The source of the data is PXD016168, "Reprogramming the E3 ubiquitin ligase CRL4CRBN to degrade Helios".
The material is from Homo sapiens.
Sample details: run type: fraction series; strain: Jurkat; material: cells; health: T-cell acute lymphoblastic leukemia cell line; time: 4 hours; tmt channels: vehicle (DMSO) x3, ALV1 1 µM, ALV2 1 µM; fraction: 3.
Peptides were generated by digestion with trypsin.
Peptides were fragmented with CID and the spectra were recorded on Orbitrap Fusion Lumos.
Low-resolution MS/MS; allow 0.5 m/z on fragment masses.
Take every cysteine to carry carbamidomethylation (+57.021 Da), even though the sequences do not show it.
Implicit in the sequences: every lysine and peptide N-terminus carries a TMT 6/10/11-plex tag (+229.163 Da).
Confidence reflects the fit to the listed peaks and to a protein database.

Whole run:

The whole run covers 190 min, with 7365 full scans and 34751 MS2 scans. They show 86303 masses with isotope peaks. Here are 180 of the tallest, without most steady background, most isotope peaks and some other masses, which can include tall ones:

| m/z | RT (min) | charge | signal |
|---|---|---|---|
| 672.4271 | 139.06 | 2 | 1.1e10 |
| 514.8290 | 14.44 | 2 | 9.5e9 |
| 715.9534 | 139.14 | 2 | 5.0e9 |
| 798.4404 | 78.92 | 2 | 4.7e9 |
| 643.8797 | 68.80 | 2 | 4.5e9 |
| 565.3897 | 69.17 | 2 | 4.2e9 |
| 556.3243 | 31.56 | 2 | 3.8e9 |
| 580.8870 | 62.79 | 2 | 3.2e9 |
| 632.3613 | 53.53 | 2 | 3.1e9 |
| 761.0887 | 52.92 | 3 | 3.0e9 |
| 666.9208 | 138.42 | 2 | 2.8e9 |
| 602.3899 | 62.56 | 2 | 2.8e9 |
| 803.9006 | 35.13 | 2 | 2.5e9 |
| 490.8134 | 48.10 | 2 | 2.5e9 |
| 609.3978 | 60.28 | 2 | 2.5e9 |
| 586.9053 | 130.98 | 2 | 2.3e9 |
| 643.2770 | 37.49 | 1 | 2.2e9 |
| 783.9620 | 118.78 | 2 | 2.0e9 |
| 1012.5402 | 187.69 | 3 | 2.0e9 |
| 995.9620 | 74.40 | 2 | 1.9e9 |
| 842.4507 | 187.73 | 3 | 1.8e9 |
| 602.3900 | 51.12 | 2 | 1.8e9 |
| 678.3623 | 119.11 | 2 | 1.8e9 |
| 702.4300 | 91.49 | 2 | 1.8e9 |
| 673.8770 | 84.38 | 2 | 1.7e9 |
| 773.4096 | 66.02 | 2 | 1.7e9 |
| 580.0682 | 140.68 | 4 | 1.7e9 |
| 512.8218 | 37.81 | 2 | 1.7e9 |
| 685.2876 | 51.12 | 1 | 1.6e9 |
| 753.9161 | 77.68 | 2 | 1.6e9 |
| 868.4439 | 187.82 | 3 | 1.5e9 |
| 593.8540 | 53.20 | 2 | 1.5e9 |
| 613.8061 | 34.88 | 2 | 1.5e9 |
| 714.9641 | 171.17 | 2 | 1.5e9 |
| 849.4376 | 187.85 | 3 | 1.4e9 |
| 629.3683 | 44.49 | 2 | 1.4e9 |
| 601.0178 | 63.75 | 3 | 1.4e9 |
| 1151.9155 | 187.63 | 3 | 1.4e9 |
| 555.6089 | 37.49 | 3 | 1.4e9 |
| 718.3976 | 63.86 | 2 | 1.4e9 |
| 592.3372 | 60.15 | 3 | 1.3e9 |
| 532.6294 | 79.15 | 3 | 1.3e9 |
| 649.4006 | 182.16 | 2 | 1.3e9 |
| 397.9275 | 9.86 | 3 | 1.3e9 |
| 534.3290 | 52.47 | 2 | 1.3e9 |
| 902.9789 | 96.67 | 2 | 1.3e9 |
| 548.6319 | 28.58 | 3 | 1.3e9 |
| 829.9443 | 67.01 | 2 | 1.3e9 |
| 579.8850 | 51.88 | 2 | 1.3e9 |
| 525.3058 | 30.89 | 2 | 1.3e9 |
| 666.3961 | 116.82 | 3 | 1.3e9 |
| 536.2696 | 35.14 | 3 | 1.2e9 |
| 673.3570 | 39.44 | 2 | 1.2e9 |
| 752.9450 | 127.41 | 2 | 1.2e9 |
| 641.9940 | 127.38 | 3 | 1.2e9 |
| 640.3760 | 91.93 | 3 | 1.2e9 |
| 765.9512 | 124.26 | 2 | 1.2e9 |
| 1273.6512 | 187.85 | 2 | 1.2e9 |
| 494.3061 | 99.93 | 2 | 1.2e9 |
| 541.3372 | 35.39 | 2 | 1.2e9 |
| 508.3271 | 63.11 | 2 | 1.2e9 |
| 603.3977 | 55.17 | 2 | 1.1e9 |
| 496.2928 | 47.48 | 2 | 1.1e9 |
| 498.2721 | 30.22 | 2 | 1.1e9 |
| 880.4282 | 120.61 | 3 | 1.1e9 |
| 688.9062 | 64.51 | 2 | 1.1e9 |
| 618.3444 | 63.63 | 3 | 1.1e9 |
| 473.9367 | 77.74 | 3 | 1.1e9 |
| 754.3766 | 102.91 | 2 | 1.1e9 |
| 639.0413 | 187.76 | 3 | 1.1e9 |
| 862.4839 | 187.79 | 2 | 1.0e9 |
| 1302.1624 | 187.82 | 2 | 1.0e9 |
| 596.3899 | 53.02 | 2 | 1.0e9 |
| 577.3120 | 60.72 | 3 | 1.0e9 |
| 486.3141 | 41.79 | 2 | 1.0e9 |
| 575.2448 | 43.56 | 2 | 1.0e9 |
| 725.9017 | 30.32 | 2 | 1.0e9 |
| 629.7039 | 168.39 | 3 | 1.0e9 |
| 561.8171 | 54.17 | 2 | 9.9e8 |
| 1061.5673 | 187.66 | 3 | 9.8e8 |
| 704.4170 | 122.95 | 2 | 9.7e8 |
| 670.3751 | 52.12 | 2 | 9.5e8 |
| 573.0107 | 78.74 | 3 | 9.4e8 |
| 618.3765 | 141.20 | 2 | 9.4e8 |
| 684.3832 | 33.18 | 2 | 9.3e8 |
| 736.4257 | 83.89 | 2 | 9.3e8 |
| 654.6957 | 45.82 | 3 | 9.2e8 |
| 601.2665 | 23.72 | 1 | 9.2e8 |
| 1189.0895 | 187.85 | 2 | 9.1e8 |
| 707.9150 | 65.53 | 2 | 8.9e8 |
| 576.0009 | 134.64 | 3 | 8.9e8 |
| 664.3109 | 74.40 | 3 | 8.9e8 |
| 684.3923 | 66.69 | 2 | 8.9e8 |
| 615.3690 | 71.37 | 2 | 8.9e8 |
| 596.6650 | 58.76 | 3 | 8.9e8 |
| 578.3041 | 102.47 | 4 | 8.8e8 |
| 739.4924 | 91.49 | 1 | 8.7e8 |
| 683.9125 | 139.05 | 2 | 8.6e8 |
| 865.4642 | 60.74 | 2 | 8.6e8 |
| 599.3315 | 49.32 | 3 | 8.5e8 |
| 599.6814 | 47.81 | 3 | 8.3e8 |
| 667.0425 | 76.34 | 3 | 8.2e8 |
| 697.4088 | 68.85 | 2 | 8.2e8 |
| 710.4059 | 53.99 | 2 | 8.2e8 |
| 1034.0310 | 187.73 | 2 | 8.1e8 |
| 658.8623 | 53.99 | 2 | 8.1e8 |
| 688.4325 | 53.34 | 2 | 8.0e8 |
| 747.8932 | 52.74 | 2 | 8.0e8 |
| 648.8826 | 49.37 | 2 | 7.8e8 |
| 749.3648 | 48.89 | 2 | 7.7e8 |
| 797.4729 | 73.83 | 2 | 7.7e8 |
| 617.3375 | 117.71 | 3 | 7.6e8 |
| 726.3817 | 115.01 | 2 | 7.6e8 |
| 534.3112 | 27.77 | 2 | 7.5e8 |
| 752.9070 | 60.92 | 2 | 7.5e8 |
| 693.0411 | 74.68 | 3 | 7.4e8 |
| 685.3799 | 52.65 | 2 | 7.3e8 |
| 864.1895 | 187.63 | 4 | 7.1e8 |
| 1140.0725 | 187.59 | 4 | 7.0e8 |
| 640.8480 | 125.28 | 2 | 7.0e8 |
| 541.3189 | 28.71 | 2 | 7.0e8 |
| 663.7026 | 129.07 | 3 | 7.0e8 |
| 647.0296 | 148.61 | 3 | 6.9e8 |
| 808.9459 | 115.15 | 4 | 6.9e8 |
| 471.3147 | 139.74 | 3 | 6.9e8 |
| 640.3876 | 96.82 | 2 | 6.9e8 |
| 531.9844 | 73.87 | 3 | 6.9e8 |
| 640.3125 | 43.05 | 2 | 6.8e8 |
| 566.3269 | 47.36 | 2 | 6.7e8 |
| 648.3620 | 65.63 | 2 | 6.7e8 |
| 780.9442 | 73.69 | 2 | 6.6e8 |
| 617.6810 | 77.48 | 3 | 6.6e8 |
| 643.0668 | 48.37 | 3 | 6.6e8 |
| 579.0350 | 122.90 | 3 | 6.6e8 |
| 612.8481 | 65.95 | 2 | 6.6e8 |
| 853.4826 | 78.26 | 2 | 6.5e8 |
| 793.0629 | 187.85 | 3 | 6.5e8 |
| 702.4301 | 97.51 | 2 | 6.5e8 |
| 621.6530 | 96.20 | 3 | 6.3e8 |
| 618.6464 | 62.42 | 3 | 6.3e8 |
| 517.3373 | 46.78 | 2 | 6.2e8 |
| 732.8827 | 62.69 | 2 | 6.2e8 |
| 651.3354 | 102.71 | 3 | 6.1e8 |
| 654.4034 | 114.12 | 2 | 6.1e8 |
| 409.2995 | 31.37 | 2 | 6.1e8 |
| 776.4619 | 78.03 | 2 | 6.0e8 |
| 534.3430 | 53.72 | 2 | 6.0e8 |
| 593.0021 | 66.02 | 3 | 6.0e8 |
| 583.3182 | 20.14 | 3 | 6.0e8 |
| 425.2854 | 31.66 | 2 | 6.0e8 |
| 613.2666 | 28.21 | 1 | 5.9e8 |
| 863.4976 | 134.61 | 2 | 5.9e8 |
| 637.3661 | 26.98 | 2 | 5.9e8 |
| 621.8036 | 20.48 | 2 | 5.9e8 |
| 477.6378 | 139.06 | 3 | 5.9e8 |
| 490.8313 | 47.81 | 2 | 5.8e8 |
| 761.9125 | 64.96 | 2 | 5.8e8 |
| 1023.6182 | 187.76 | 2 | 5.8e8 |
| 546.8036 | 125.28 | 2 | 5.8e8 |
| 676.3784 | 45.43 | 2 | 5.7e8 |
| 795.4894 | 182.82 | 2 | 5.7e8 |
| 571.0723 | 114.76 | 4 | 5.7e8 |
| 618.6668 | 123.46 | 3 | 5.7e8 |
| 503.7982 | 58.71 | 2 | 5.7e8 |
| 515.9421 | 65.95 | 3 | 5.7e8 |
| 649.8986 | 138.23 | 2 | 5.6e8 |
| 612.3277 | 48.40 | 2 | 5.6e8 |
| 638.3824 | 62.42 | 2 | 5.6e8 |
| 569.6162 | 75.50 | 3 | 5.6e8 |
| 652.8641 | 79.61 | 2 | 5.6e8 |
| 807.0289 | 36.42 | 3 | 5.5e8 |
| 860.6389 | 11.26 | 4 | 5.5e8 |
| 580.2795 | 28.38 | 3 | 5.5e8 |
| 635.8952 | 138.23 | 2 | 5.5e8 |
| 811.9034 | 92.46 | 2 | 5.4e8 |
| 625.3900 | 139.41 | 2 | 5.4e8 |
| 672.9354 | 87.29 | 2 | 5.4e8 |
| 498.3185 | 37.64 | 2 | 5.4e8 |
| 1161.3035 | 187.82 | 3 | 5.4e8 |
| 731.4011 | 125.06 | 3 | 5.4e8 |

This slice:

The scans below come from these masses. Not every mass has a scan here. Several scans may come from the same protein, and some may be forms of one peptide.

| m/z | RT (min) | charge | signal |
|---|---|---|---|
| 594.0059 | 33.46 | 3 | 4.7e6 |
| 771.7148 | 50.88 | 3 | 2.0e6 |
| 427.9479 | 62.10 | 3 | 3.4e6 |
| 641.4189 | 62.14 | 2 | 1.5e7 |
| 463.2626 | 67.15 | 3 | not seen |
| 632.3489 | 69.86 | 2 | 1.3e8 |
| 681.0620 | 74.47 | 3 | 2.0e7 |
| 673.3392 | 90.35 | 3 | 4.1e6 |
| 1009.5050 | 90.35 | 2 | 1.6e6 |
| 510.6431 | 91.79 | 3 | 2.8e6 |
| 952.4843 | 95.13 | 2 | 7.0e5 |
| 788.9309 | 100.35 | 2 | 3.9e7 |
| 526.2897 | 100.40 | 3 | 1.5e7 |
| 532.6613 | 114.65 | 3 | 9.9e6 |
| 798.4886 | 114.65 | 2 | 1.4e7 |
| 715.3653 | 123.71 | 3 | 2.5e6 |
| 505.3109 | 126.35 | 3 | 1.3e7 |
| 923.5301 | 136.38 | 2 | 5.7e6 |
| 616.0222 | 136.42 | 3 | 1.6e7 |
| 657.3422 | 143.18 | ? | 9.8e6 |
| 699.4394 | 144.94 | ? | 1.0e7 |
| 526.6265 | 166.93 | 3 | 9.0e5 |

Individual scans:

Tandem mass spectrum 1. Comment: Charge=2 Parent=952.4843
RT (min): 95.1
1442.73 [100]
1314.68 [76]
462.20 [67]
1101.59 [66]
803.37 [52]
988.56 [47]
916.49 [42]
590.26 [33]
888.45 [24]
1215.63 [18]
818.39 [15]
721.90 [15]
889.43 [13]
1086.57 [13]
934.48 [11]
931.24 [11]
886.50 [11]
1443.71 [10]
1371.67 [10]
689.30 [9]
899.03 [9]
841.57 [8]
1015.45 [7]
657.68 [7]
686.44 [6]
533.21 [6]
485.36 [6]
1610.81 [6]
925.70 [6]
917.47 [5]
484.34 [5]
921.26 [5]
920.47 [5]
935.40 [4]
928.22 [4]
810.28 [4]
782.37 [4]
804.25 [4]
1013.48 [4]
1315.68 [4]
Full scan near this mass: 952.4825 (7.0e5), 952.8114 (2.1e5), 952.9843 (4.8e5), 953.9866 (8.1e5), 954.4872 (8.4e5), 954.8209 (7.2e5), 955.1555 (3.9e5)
Peptide matches:
1) TNCNVAVINVGAPAAGM[Oxidation]	99%
Peak labels: y5 (462.20) | y6 +A (533.21) | y7 +G (590.26) | y8 +V (689.30) | y9 +N (803.37) | y10 +I (916.49) | y11 +V (1015.45) | y12 +A (1086.57) | b5 (818.39) | b6 +A (889.43) | b7 +V (988.56) | b8 +I (1101.59) | b9 +N (1215.63) | b10 +V (1314.68) | b11 +G (1371.67) | b12 +A (1442.73) | b14 +PA (1610.81) | y9 iso1 (804.25) | y10 iso1 (917.47) | b10 iso1 (1315.68) | b12 iso1 (1443.71)

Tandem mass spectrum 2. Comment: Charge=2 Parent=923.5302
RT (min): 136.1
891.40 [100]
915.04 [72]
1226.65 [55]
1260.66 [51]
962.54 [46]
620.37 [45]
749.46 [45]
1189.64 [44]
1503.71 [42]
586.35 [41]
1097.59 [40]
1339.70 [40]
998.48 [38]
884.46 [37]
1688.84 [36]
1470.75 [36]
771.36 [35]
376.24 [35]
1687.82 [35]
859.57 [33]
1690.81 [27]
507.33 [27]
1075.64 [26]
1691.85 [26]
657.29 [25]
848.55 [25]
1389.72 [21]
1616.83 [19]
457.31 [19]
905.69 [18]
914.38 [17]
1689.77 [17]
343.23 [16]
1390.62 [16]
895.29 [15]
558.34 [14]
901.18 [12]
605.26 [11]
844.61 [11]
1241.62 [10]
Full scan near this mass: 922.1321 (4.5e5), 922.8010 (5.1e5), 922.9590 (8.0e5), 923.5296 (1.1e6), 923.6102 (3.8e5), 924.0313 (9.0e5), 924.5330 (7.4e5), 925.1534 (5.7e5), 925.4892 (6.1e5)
Peptide matches:
1) LNEANLNVELMK	99%
Peak labels: y1 +K (376.24) | y2 +M (507.33) | y3 +L (620.37) | y4 +E (749.46) | y5 +V (848.55) | y6 +N (962.54) | y7 +L (1075.64) | y8 +N (1189.64) | y9 +A (1260.66) | y10 +E (1389.72) | y11 +N (1503.71) | b1 +L (343.23) | b2 +N (457.31) | b3 +E (586.35) | b4 +A (657.29) | b5 +N (771.36) | b6 +L (884.46) | b7 +N (998.48) | b8 +V (1097.59) | b9 +E (1226.65) | b10 +L (1339.70) | b11 +M (1470.75) | a3 (558.34) | p-H2O^2 (914.38) | y10 iso1 (1390.62)

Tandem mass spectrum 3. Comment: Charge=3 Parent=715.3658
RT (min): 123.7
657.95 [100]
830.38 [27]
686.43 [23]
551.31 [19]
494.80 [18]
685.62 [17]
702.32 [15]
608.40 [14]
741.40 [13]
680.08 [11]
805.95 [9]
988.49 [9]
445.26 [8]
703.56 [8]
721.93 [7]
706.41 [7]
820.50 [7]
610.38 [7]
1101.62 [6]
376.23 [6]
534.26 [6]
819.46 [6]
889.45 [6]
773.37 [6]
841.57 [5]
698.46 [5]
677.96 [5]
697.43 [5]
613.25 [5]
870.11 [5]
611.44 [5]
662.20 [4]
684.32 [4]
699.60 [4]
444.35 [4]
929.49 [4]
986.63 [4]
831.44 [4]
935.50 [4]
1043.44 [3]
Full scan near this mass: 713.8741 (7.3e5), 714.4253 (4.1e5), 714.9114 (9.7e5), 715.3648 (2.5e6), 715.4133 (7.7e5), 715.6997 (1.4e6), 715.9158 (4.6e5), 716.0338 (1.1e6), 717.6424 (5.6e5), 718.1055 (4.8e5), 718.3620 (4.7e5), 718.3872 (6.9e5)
Relative to scan 1, the neutral mass is about 240.12 Da heavier. The peaks in common include that scan's b6, b7 and b8. Moved by the same mass: that scan's y5 to 702.32 (y8 here), y6 to 773.37 (y9 here), y7 to 830.38 (y10 here), y8 to 929.49 (y11 here), y9 to 1043.44 (y12 here).
Peptide matches:
1) TNCNVAVINVGAPAAGMNAA	90%
Peak labels: y6 (534.26) | y8 +PA (702.32) | y9 +A (773.37) | y10 +G (830.38) | y11 +V (929.49) | y12 +N (1043.44) | b6 (889.45) | b7 +V (988.49) | b7^2 (494.80) | b8 +I (1101.62) | b8^2 (551.31) | b9^2 +N (608.40) | b10^2 +V (657.95) | b11^2 +G (686.43) | b12^2 +A (721.93) | b14^2 +PA (805.95) | b16^2 +AG (870.11) | b17^2 +M (935.50) | y8-H2O (684.32) | y10 iso1 (831.44)

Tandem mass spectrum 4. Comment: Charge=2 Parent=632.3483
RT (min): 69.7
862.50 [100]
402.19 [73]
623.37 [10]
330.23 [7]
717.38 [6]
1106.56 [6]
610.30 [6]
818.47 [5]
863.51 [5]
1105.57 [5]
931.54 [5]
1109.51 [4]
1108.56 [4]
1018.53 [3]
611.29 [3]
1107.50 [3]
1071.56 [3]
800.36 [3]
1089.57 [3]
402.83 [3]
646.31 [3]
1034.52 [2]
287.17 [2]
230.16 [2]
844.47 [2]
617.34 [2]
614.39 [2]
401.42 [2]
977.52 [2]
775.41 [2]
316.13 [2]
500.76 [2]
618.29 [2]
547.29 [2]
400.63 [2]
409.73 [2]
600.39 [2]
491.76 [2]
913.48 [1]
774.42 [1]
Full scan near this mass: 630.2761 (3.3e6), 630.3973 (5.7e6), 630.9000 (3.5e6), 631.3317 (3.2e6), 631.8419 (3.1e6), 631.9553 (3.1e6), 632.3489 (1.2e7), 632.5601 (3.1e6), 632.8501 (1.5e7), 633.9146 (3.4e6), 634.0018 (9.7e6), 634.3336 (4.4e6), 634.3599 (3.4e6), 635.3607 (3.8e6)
Peptide matches:
1) GDPFATLSAR	99%
Peak labels: y8 (862.50) | b1 +G (287.17) | b2 +D (402.19) | b4 +PF (646.31) | b5 +A (717.38) | b6 +T (818.47) | b7 +L (931.54) | b8 +S (1018.53) | b9 +A (1089.57) | y8-H2O (844.47) | b6-H2O (800.36) | b7-H2O (913.48) | b9-H2O (1071.56) | p-H2O^2 (623.37) | y8 iso1 (863.51)

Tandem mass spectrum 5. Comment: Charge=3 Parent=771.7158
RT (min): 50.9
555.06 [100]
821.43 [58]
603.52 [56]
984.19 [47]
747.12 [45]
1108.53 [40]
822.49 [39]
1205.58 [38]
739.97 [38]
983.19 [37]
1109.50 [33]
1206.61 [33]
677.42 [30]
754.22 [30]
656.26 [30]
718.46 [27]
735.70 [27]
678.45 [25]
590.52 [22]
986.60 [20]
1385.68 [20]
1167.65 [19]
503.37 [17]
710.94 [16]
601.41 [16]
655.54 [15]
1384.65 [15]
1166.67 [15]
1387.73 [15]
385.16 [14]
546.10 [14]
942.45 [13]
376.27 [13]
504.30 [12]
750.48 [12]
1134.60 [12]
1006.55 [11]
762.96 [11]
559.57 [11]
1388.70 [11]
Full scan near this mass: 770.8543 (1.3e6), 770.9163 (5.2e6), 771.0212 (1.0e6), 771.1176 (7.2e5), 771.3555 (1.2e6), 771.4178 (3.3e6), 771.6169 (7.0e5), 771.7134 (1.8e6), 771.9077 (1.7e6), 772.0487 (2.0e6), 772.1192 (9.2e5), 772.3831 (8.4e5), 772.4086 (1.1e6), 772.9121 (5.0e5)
Peptide matches:
1) SM[Oxidation]AQSAPSEAPSCSPFGK	85%
Peak labels: y1 +K (376.27) | y4 +PFG (677.42) | y8 (1108.53) | y8^2 (555.06) | y9^2 +A (590.52) | y12^2 +PSE (747.12) | b5 (750.48) | b6 +A (821.43) | b8^2 +PS (503.37) | b9 +E (1134.60) | b10 +A (1205.58) | b10^2 (603.52) | b6 iso1 (822.49) | y8 iso1 (1109.50) | b10 iso1 (1206.61)

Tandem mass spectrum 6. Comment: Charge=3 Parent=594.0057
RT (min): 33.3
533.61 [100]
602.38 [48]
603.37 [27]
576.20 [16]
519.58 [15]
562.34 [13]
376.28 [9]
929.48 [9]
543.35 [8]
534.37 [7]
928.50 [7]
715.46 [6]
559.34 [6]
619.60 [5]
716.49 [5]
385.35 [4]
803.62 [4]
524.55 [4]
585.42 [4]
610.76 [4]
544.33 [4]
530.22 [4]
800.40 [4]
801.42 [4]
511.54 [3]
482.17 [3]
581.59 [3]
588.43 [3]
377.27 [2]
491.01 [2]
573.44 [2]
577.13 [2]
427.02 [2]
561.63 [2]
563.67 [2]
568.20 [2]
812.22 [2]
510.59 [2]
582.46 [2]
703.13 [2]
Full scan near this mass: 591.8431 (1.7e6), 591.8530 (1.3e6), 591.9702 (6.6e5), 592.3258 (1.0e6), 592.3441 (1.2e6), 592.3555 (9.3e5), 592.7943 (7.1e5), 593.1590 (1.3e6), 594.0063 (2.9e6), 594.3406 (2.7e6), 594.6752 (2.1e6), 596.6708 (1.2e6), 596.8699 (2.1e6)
Peptide matches:
1) VVDQEQHLPEK	99%
Peak labels: y1 +K (376.28) | y3 +PE (602.38) | y4 +L (715.46) | y5^2 +H (427.02) | y6^2 +Q (491.01) | y8^2 +QE (619.60) | b3 +VVD (543.35) | b5 +QE (800.40) | b6 +Q (928.50) | b7^2 +H (533.61) | y1 iso1 (377.27) | b3 iso1 (544.33)

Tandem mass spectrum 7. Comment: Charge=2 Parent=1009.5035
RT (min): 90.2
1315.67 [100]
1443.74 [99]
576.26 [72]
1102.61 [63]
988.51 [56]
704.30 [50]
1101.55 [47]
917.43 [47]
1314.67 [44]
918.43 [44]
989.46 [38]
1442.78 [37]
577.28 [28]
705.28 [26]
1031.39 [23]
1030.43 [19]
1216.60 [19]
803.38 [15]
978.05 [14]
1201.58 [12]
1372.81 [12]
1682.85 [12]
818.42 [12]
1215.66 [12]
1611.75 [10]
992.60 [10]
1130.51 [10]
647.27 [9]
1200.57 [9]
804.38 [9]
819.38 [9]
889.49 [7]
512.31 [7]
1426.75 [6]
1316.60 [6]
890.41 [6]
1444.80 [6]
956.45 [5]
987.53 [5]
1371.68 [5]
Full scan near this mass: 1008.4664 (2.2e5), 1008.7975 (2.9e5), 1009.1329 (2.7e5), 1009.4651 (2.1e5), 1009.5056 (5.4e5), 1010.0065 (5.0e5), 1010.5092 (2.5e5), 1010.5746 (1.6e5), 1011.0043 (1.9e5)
Relative to scan 1, this peptide measures about 114.04 Da heavier. The peaks in common include that scan's b5, b6, b7, b8, b9, b10, b11 and b12. Shifted by that mass: scan 1's y5 to 576.26 (y6 here), y6 to 647.27 (y7 here), y7 to 704.30 (y8 here), y8 to 803.38 (y9 here), y9 to 917.43 (y10 here).
Peptide matches:
1) TNCNVAVINVGAPAAGM[Oxidation]N	90%
Peak labels: y6 (576.26) | y7 +A (647.27) | y8 +G (704.30) | y9 +V (803.38) | y10 +N (917.43) | y11 +I (1030.43) | y13 +AV (1200.57) | b5 (818.42) | b6 +A (889.49) | b7 +V (988.51) | b8 +I (1101.55) | b9 +N (1215.66) | b10 +V (1314.67) | b11 +G (1371.68) | b12 +A (1442.78) | y8 iso1 (705.28) | y9 iso1 (804.38) | b7 iso1 (989.46)

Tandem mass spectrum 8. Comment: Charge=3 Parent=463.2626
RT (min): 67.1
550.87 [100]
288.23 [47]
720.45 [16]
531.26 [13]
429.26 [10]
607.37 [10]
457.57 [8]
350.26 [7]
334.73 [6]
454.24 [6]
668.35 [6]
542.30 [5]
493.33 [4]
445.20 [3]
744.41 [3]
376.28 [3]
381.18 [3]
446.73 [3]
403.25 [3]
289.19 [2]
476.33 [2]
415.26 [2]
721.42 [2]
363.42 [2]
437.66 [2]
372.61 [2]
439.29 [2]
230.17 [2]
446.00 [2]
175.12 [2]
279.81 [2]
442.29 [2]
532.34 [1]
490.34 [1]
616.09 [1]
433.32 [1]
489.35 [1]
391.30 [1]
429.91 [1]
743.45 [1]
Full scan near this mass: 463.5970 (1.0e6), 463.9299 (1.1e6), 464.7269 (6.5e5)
Peptide matches:
1) VFMLHQDLR	99%
Peak labels: y2 +LR (288.23) | y3 +D (403.25) | y4 +Q (531.26) | y5 +H (668.35) | y5^2 (334.73) | b2 +VF (476.33) | b4 +ML (720.45) | b5^2 +H (429.26) | b6^2 +Q (493.33) | b7^2 +D (550.87) | b3 or b8^2 (607.37) | p-H2O^3 (457.57) | y4 iso1 (532.34) | b4 iso1 (721.42)

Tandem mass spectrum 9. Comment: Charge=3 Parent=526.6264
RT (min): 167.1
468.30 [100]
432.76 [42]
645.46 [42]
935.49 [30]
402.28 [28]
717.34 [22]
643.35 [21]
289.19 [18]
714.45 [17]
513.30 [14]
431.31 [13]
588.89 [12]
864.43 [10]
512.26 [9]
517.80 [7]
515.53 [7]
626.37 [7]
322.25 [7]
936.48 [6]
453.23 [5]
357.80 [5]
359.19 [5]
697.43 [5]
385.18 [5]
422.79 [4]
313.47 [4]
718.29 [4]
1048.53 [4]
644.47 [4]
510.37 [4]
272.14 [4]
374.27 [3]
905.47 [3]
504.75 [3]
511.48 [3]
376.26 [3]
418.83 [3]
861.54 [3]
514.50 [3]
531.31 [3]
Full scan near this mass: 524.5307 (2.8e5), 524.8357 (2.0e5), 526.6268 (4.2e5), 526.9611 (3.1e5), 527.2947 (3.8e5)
Peptide matches:
1) SDVWFALQLNR	99%
Peak labels: y2 +NR (289.19) | y3 +L (402.28) | y5 +LQ (643.35) | y5^2 (322.25) | y6 +A (714.45) | y6^2 (357.80) | y7 +F (861.54) | y7^2 (431.31) | b3 +SDV (531.31) | b4 +W (717.34) | b5 +F (864.43) | b5^2 (432.76) | b6 +A (935.49) | b6^2 (468.30) | b7 +L (1048.53) | b8^2 +Q (588.89) | b9^2 +L (645.46) | y2-NH3 (272.14) | y3-NH3 (385.18) | y4-H2O (512.26) | y5-NH3 (626.37) | y6-NH3 (697.43) | b3-H2O or y4-NH3 (513.30) | y5 iso1 (644.47) | b4 iso1 (718.29) | b6 iso1 (936.48)

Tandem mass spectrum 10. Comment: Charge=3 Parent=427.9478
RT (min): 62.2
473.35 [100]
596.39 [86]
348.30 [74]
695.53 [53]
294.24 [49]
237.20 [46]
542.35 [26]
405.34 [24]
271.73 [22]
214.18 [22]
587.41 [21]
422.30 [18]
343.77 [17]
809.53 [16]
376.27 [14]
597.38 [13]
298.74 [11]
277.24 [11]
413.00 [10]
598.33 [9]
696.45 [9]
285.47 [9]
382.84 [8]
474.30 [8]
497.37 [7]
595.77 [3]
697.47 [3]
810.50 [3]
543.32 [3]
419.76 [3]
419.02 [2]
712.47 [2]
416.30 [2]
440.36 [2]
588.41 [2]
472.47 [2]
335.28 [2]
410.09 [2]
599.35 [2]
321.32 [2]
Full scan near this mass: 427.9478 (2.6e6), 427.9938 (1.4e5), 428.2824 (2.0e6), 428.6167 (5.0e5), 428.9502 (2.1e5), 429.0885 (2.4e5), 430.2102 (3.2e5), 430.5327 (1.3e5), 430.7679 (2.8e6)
Peptide matches:
1) PIGVVNPK	99%
Peak labels: y1 +K (376.27) | y2 +P (473.35) | y2^2 (237.20) | y3 +N (587.41) | y3^2 (294.24) | y4^2 +V (343.77) | b2 +PI (440.36) | b3 +G (497.37) | b4 +V (596.39) | b4^2 (298.74) | b5 +V (695.53) | b5^2 (348.30) | b6 +N (809.53) | b6^2 (405.34) | y2 iso1 (474.30) | y3 iso1 (588.41) | b4 iso1 (597.38) | b5 iso1 (696.45) | b6 iso1 (810.50)

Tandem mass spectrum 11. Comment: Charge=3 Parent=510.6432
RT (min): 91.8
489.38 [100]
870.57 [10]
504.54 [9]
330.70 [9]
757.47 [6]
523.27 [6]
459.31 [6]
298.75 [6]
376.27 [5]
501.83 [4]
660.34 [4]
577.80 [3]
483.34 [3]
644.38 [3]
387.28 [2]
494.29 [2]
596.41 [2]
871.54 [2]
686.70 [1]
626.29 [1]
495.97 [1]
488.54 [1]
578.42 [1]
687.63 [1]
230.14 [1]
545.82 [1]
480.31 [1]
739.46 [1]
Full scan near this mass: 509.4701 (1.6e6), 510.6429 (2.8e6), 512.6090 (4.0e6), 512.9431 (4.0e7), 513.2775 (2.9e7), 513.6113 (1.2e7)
Peptide matches:
1) ELATLLHM[Oxidation]K	99%
Peak labels: y1 +K (376.27) | y2 +M[Oxidation] (523.27) | y3 +H (660.34) | y3^2 (330.70) | y4^2 +L (387.28) | y6^2 +TL (494.29) | b4 (644.38) | b5 +L (757.47) | b6 +L (870.57) | b7^2 +H (504.54) | b6 iso1 (871.54)

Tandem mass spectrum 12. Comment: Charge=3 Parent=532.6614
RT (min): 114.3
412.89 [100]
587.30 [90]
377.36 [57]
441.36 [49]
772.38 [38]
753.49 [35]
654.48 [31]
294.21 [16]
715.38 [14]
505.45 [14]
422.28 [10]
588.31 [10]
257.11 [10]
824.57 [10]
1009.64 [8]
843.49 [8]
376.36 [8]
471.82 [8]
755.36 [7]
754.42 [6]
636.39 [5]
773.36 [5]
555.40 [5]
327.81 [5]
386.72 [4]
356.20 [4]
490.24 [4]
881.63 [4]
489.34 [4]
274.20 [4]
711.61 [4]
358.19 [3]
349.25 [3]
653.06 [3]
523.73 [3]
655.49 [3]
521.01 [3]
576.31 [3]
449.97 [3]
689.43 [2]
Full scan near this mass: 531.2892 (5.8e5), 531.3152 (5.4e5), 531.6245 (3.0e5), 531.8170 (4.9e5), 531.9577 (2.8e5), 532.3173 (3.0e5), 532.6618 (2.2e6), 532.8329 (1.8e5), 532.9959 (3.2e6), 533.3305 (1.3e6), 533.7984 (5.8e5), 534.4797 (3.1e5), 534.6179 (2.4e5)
Peptide matches:
1) LIVVVAGQPSEVR	99%
Peak labels: y2 +VR (274.20) | y4 +SE (490.24) | y5 +P (587.30) | y5^2 (294.21) | y6 +Q (715.38) | y6^2 (358.19) | y7 +G (772.38) | y7^2 (386.72) | y8 +A (843.49) | y8^2 (422.28) | y9^2 +V (471.82) | b3 +LIV (555.40) | b4 +V (654.48) | b5 +V (753.49) | b5^2 (377.36) | b6 +A (824.57) | b6^2 (412.89) | b7 +G (881.63) | b7^2 (441.36) | b8 +Q (1009.64) | b8^2 (505.45) | b12^2 (711.61) | y2-NH3 (257.11) | y6-H2O^2 (349.25) | y7-NH3 (755.36) | b4-H2O (636.39) | b11-H2O^2 (653.06) | y5 iso1 (588.31) | b4 iso1 (655.49) | y7 iso1 (773.36)

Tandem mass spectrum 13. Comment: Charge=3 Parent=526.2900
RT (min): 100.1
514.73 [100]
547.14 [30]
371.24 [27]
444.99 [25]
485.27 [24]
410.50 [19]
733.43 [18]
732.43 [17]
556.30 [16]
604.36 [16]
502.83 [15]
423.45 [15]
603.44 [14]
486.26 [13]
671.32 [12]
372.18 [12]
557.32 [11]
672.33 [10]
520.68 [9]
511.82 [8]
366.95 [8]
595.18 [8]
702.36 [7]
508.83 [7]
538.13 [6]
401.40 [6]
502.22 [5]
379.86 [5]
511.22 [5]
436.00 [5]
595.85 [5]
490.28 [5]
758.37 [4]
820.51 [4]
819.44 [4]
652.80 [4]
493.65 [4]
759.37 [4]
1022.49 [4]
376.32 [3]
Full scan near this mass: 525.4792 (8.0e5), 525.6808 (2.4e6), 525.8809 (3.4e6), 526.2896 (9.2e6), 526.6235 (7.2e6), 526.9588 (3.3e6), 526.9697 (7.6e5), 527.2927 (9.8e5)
Peptide matches:
1) LFLESSDANPVR	99%
Peak labels: y3 +PVR (371.24) | y4 +N (485.27) | y5 +A (556.30) | y6 +D (671.32) | y7 +S (758.37) | y7^2 (379.86) | y8^2 +S (423.45) | b2 +LF (490.28) | b3 +L (603.44) | b4 +E (732.43) | b4^2 (366.95) | b5 +S (819.44) | b7^2 +SD (511.22) | b8^2 +A (547.14) | b6-H2O^2 (444.99) | b7-H2O^2 (502.22)

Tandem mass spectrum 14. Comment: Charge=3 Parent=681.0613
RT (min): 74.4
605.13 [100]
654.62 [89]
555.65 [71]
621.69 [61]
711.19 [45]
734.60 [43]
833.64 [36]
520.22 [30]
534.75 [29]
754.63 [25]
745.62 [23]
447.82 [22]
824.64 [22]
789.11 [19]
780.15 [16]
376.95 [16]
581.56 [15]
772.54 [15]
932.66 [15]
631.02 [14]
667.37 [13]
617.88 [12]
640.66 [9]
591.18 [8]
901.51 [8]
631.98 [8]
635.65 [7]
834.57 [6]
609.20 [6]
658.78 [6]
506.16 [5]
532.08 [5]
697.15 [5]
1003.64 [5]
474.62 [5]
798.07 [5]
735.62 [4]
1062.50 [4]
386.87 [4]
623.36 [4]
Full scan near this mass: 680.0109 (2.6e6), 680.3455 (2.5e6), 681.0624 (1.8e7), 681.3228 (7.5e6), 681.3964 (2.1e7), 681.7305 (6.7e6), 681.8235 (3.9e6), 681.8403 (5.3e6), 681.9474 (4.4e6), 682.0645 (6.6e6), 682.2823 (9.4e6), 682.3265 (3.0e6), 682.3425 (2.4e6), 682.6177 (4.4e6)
Peptide matches:
1) ILNSDEHAVVISSAK	99%
Peak labels: y5 (734.60) | y6 +V (833.64) | y7 +V (932.66) | y8 +A (1003.64) | y10^2 +EH (635.65) | b5 (772.54) | b5^2 (386.87) | b6 +E (901.51) | b7^2 +H (520.22) | b8^2 +A (555.65) | b9^2 +V (605.13) | b10^2 +V (654.62) | b11^2 +I (711.19) | b12^2 +S (754.63) | b13^2 +S (798.07) | b12-H2O^2 (745.62) | b13-H2O^2 (789.11) | b14-H2O^2 (824.64) | y5 iso1 (735.62) | y6 iso1 (834.57)

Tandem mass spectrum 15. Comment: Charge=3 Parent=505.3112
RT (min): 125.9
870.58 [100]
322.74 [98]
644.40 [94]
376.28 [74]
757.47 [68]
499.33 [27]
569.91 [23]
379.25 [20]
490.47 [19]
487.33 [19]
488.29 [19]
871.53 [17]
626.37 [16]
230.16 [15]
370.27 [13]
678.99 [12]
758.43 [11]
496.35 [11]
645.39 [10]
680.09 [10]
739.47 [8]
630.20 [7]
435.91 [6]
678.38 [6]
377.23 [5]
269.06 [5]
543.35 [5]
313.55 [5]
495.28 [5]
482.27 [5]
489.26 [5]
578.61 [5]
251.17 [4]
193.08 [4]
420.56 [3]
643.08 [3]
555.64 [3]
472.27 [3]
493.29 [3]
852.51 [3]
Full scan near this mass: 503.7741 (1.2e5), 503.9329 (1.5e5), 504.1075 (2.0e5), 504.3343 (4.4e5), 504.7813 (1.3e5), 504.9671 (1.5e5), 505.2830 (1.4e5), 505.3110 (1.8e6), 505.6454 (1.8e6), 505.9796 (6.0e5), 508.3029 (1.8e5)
Peptide matches:
1) ELATLLHMK	99%
Peak labels: y1 +K (376.28) | y8^2 (578.61) | b2 +EL (472.27) | b3 +A (543.35) | b4^2 +T (322.74) | b5-H2O (739.47) | b7-H2O^2 (495.28) | b5-H2O^2 or y4-H2O^2 (370.27) | y4^2 or b5^2 (379.25) | y3-H2O or b4-H2O (626.37) | y3 or b4 (644.40) | y4 or b5 (757.47) | y5 or b6 (870.58) | p-H2O^3 (499.33) | y1 iso1 (377.23)

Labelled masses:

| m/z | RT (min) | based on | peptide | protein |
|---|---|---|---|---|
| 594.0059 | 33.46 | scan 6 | VVDQEQHLPEK | VPS13A |
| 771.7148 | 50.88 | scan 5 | SM[Oxidation]AQSAPSEAPSCSPFGK | MPP1 |
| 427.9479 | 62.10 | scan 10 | PIGVVNPK | NBEAL2 |
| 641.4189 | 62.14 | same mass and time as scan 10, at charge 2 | PIGVVNPK | NBEAL2 |
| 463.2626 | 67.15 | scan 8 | VFMLHQDLR | EHMT2 |
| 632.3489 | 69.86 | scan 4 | GDPFATLSAR | SCYL1 |
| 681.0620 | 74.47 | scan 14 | ILNSDEHAVVISSAK | DGKH |
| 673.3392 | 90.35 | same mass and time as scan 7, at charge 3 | TNCNVAVINVGAPAAGM[Oxidation]N | PFKP |
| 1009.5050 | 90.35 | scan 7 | TNCNVAVINVGAPAAGM[Oxidation]N | PFKP |
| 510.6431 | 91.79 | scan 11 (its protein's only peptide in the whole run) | ELATLLHM[Oxidation]K | NHEJ1 (rests on one peptide) |
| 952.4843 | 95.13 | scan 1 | TNCNVAVINVGAPAAGM[Oxidation] | PFKP |
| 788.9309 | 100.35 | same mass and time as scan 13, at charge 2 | LFLESSDANPVR | MDN1 |
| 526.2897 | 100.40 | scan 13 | LFLESSDANPVR | MDN1 |
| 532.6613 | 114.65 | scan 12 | LIVVVAGQPSEVR | NBEAL2 |
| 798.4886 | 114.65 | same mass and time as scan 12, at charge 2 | LIVVVAGQPSEVR | NBEAL2 |
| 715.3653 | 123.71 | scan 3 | TNCNVAVINVGAPAAGMNAA | PFKP |
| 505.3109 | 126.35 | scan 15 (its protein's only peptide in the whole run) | ELATLLHMK | NHEJ1 (rests on one peptide) |
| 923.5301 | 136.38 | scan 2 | LNEANLNVELMK | SCYL1 |
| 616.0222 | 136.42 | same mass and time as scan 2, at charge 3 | LNEANLNVELMK | SCYL1 |
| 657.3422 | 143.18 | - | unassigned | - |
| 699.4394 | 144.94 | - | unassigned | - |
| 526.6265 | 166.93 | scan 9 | SDVWFALQLNR | EHMT2 |

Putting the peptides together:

- Scans 1, 3 and 7: 3 peptides of ATP-dependent 6-phosphofructokinase, platelet type (PFKP, Q01813). These scans cover residues 409-428 of its 784 residues.
- Scans 2 and 4: 2 peptides of N-terminal kinase-like protein (SCYL1, Q96KG9). These scans cover residues 419-430 and 736-745 of its 808 residues.
- Scans 8 and 9: 2 peptides of Histone-lysine N-methyltransferase EHMT2 (EHMT2, Q96KQ7). These scans cover residues 895-905 and 1124-1132 of its 1210 residues.
- Scans 10 and 12: 2 peptides of Neurobeachin-like protein 2 (NBEAL2, Q6ZNJ1). These scans cover residues 2125-2132 and 2711-2723 of its 2754 residues.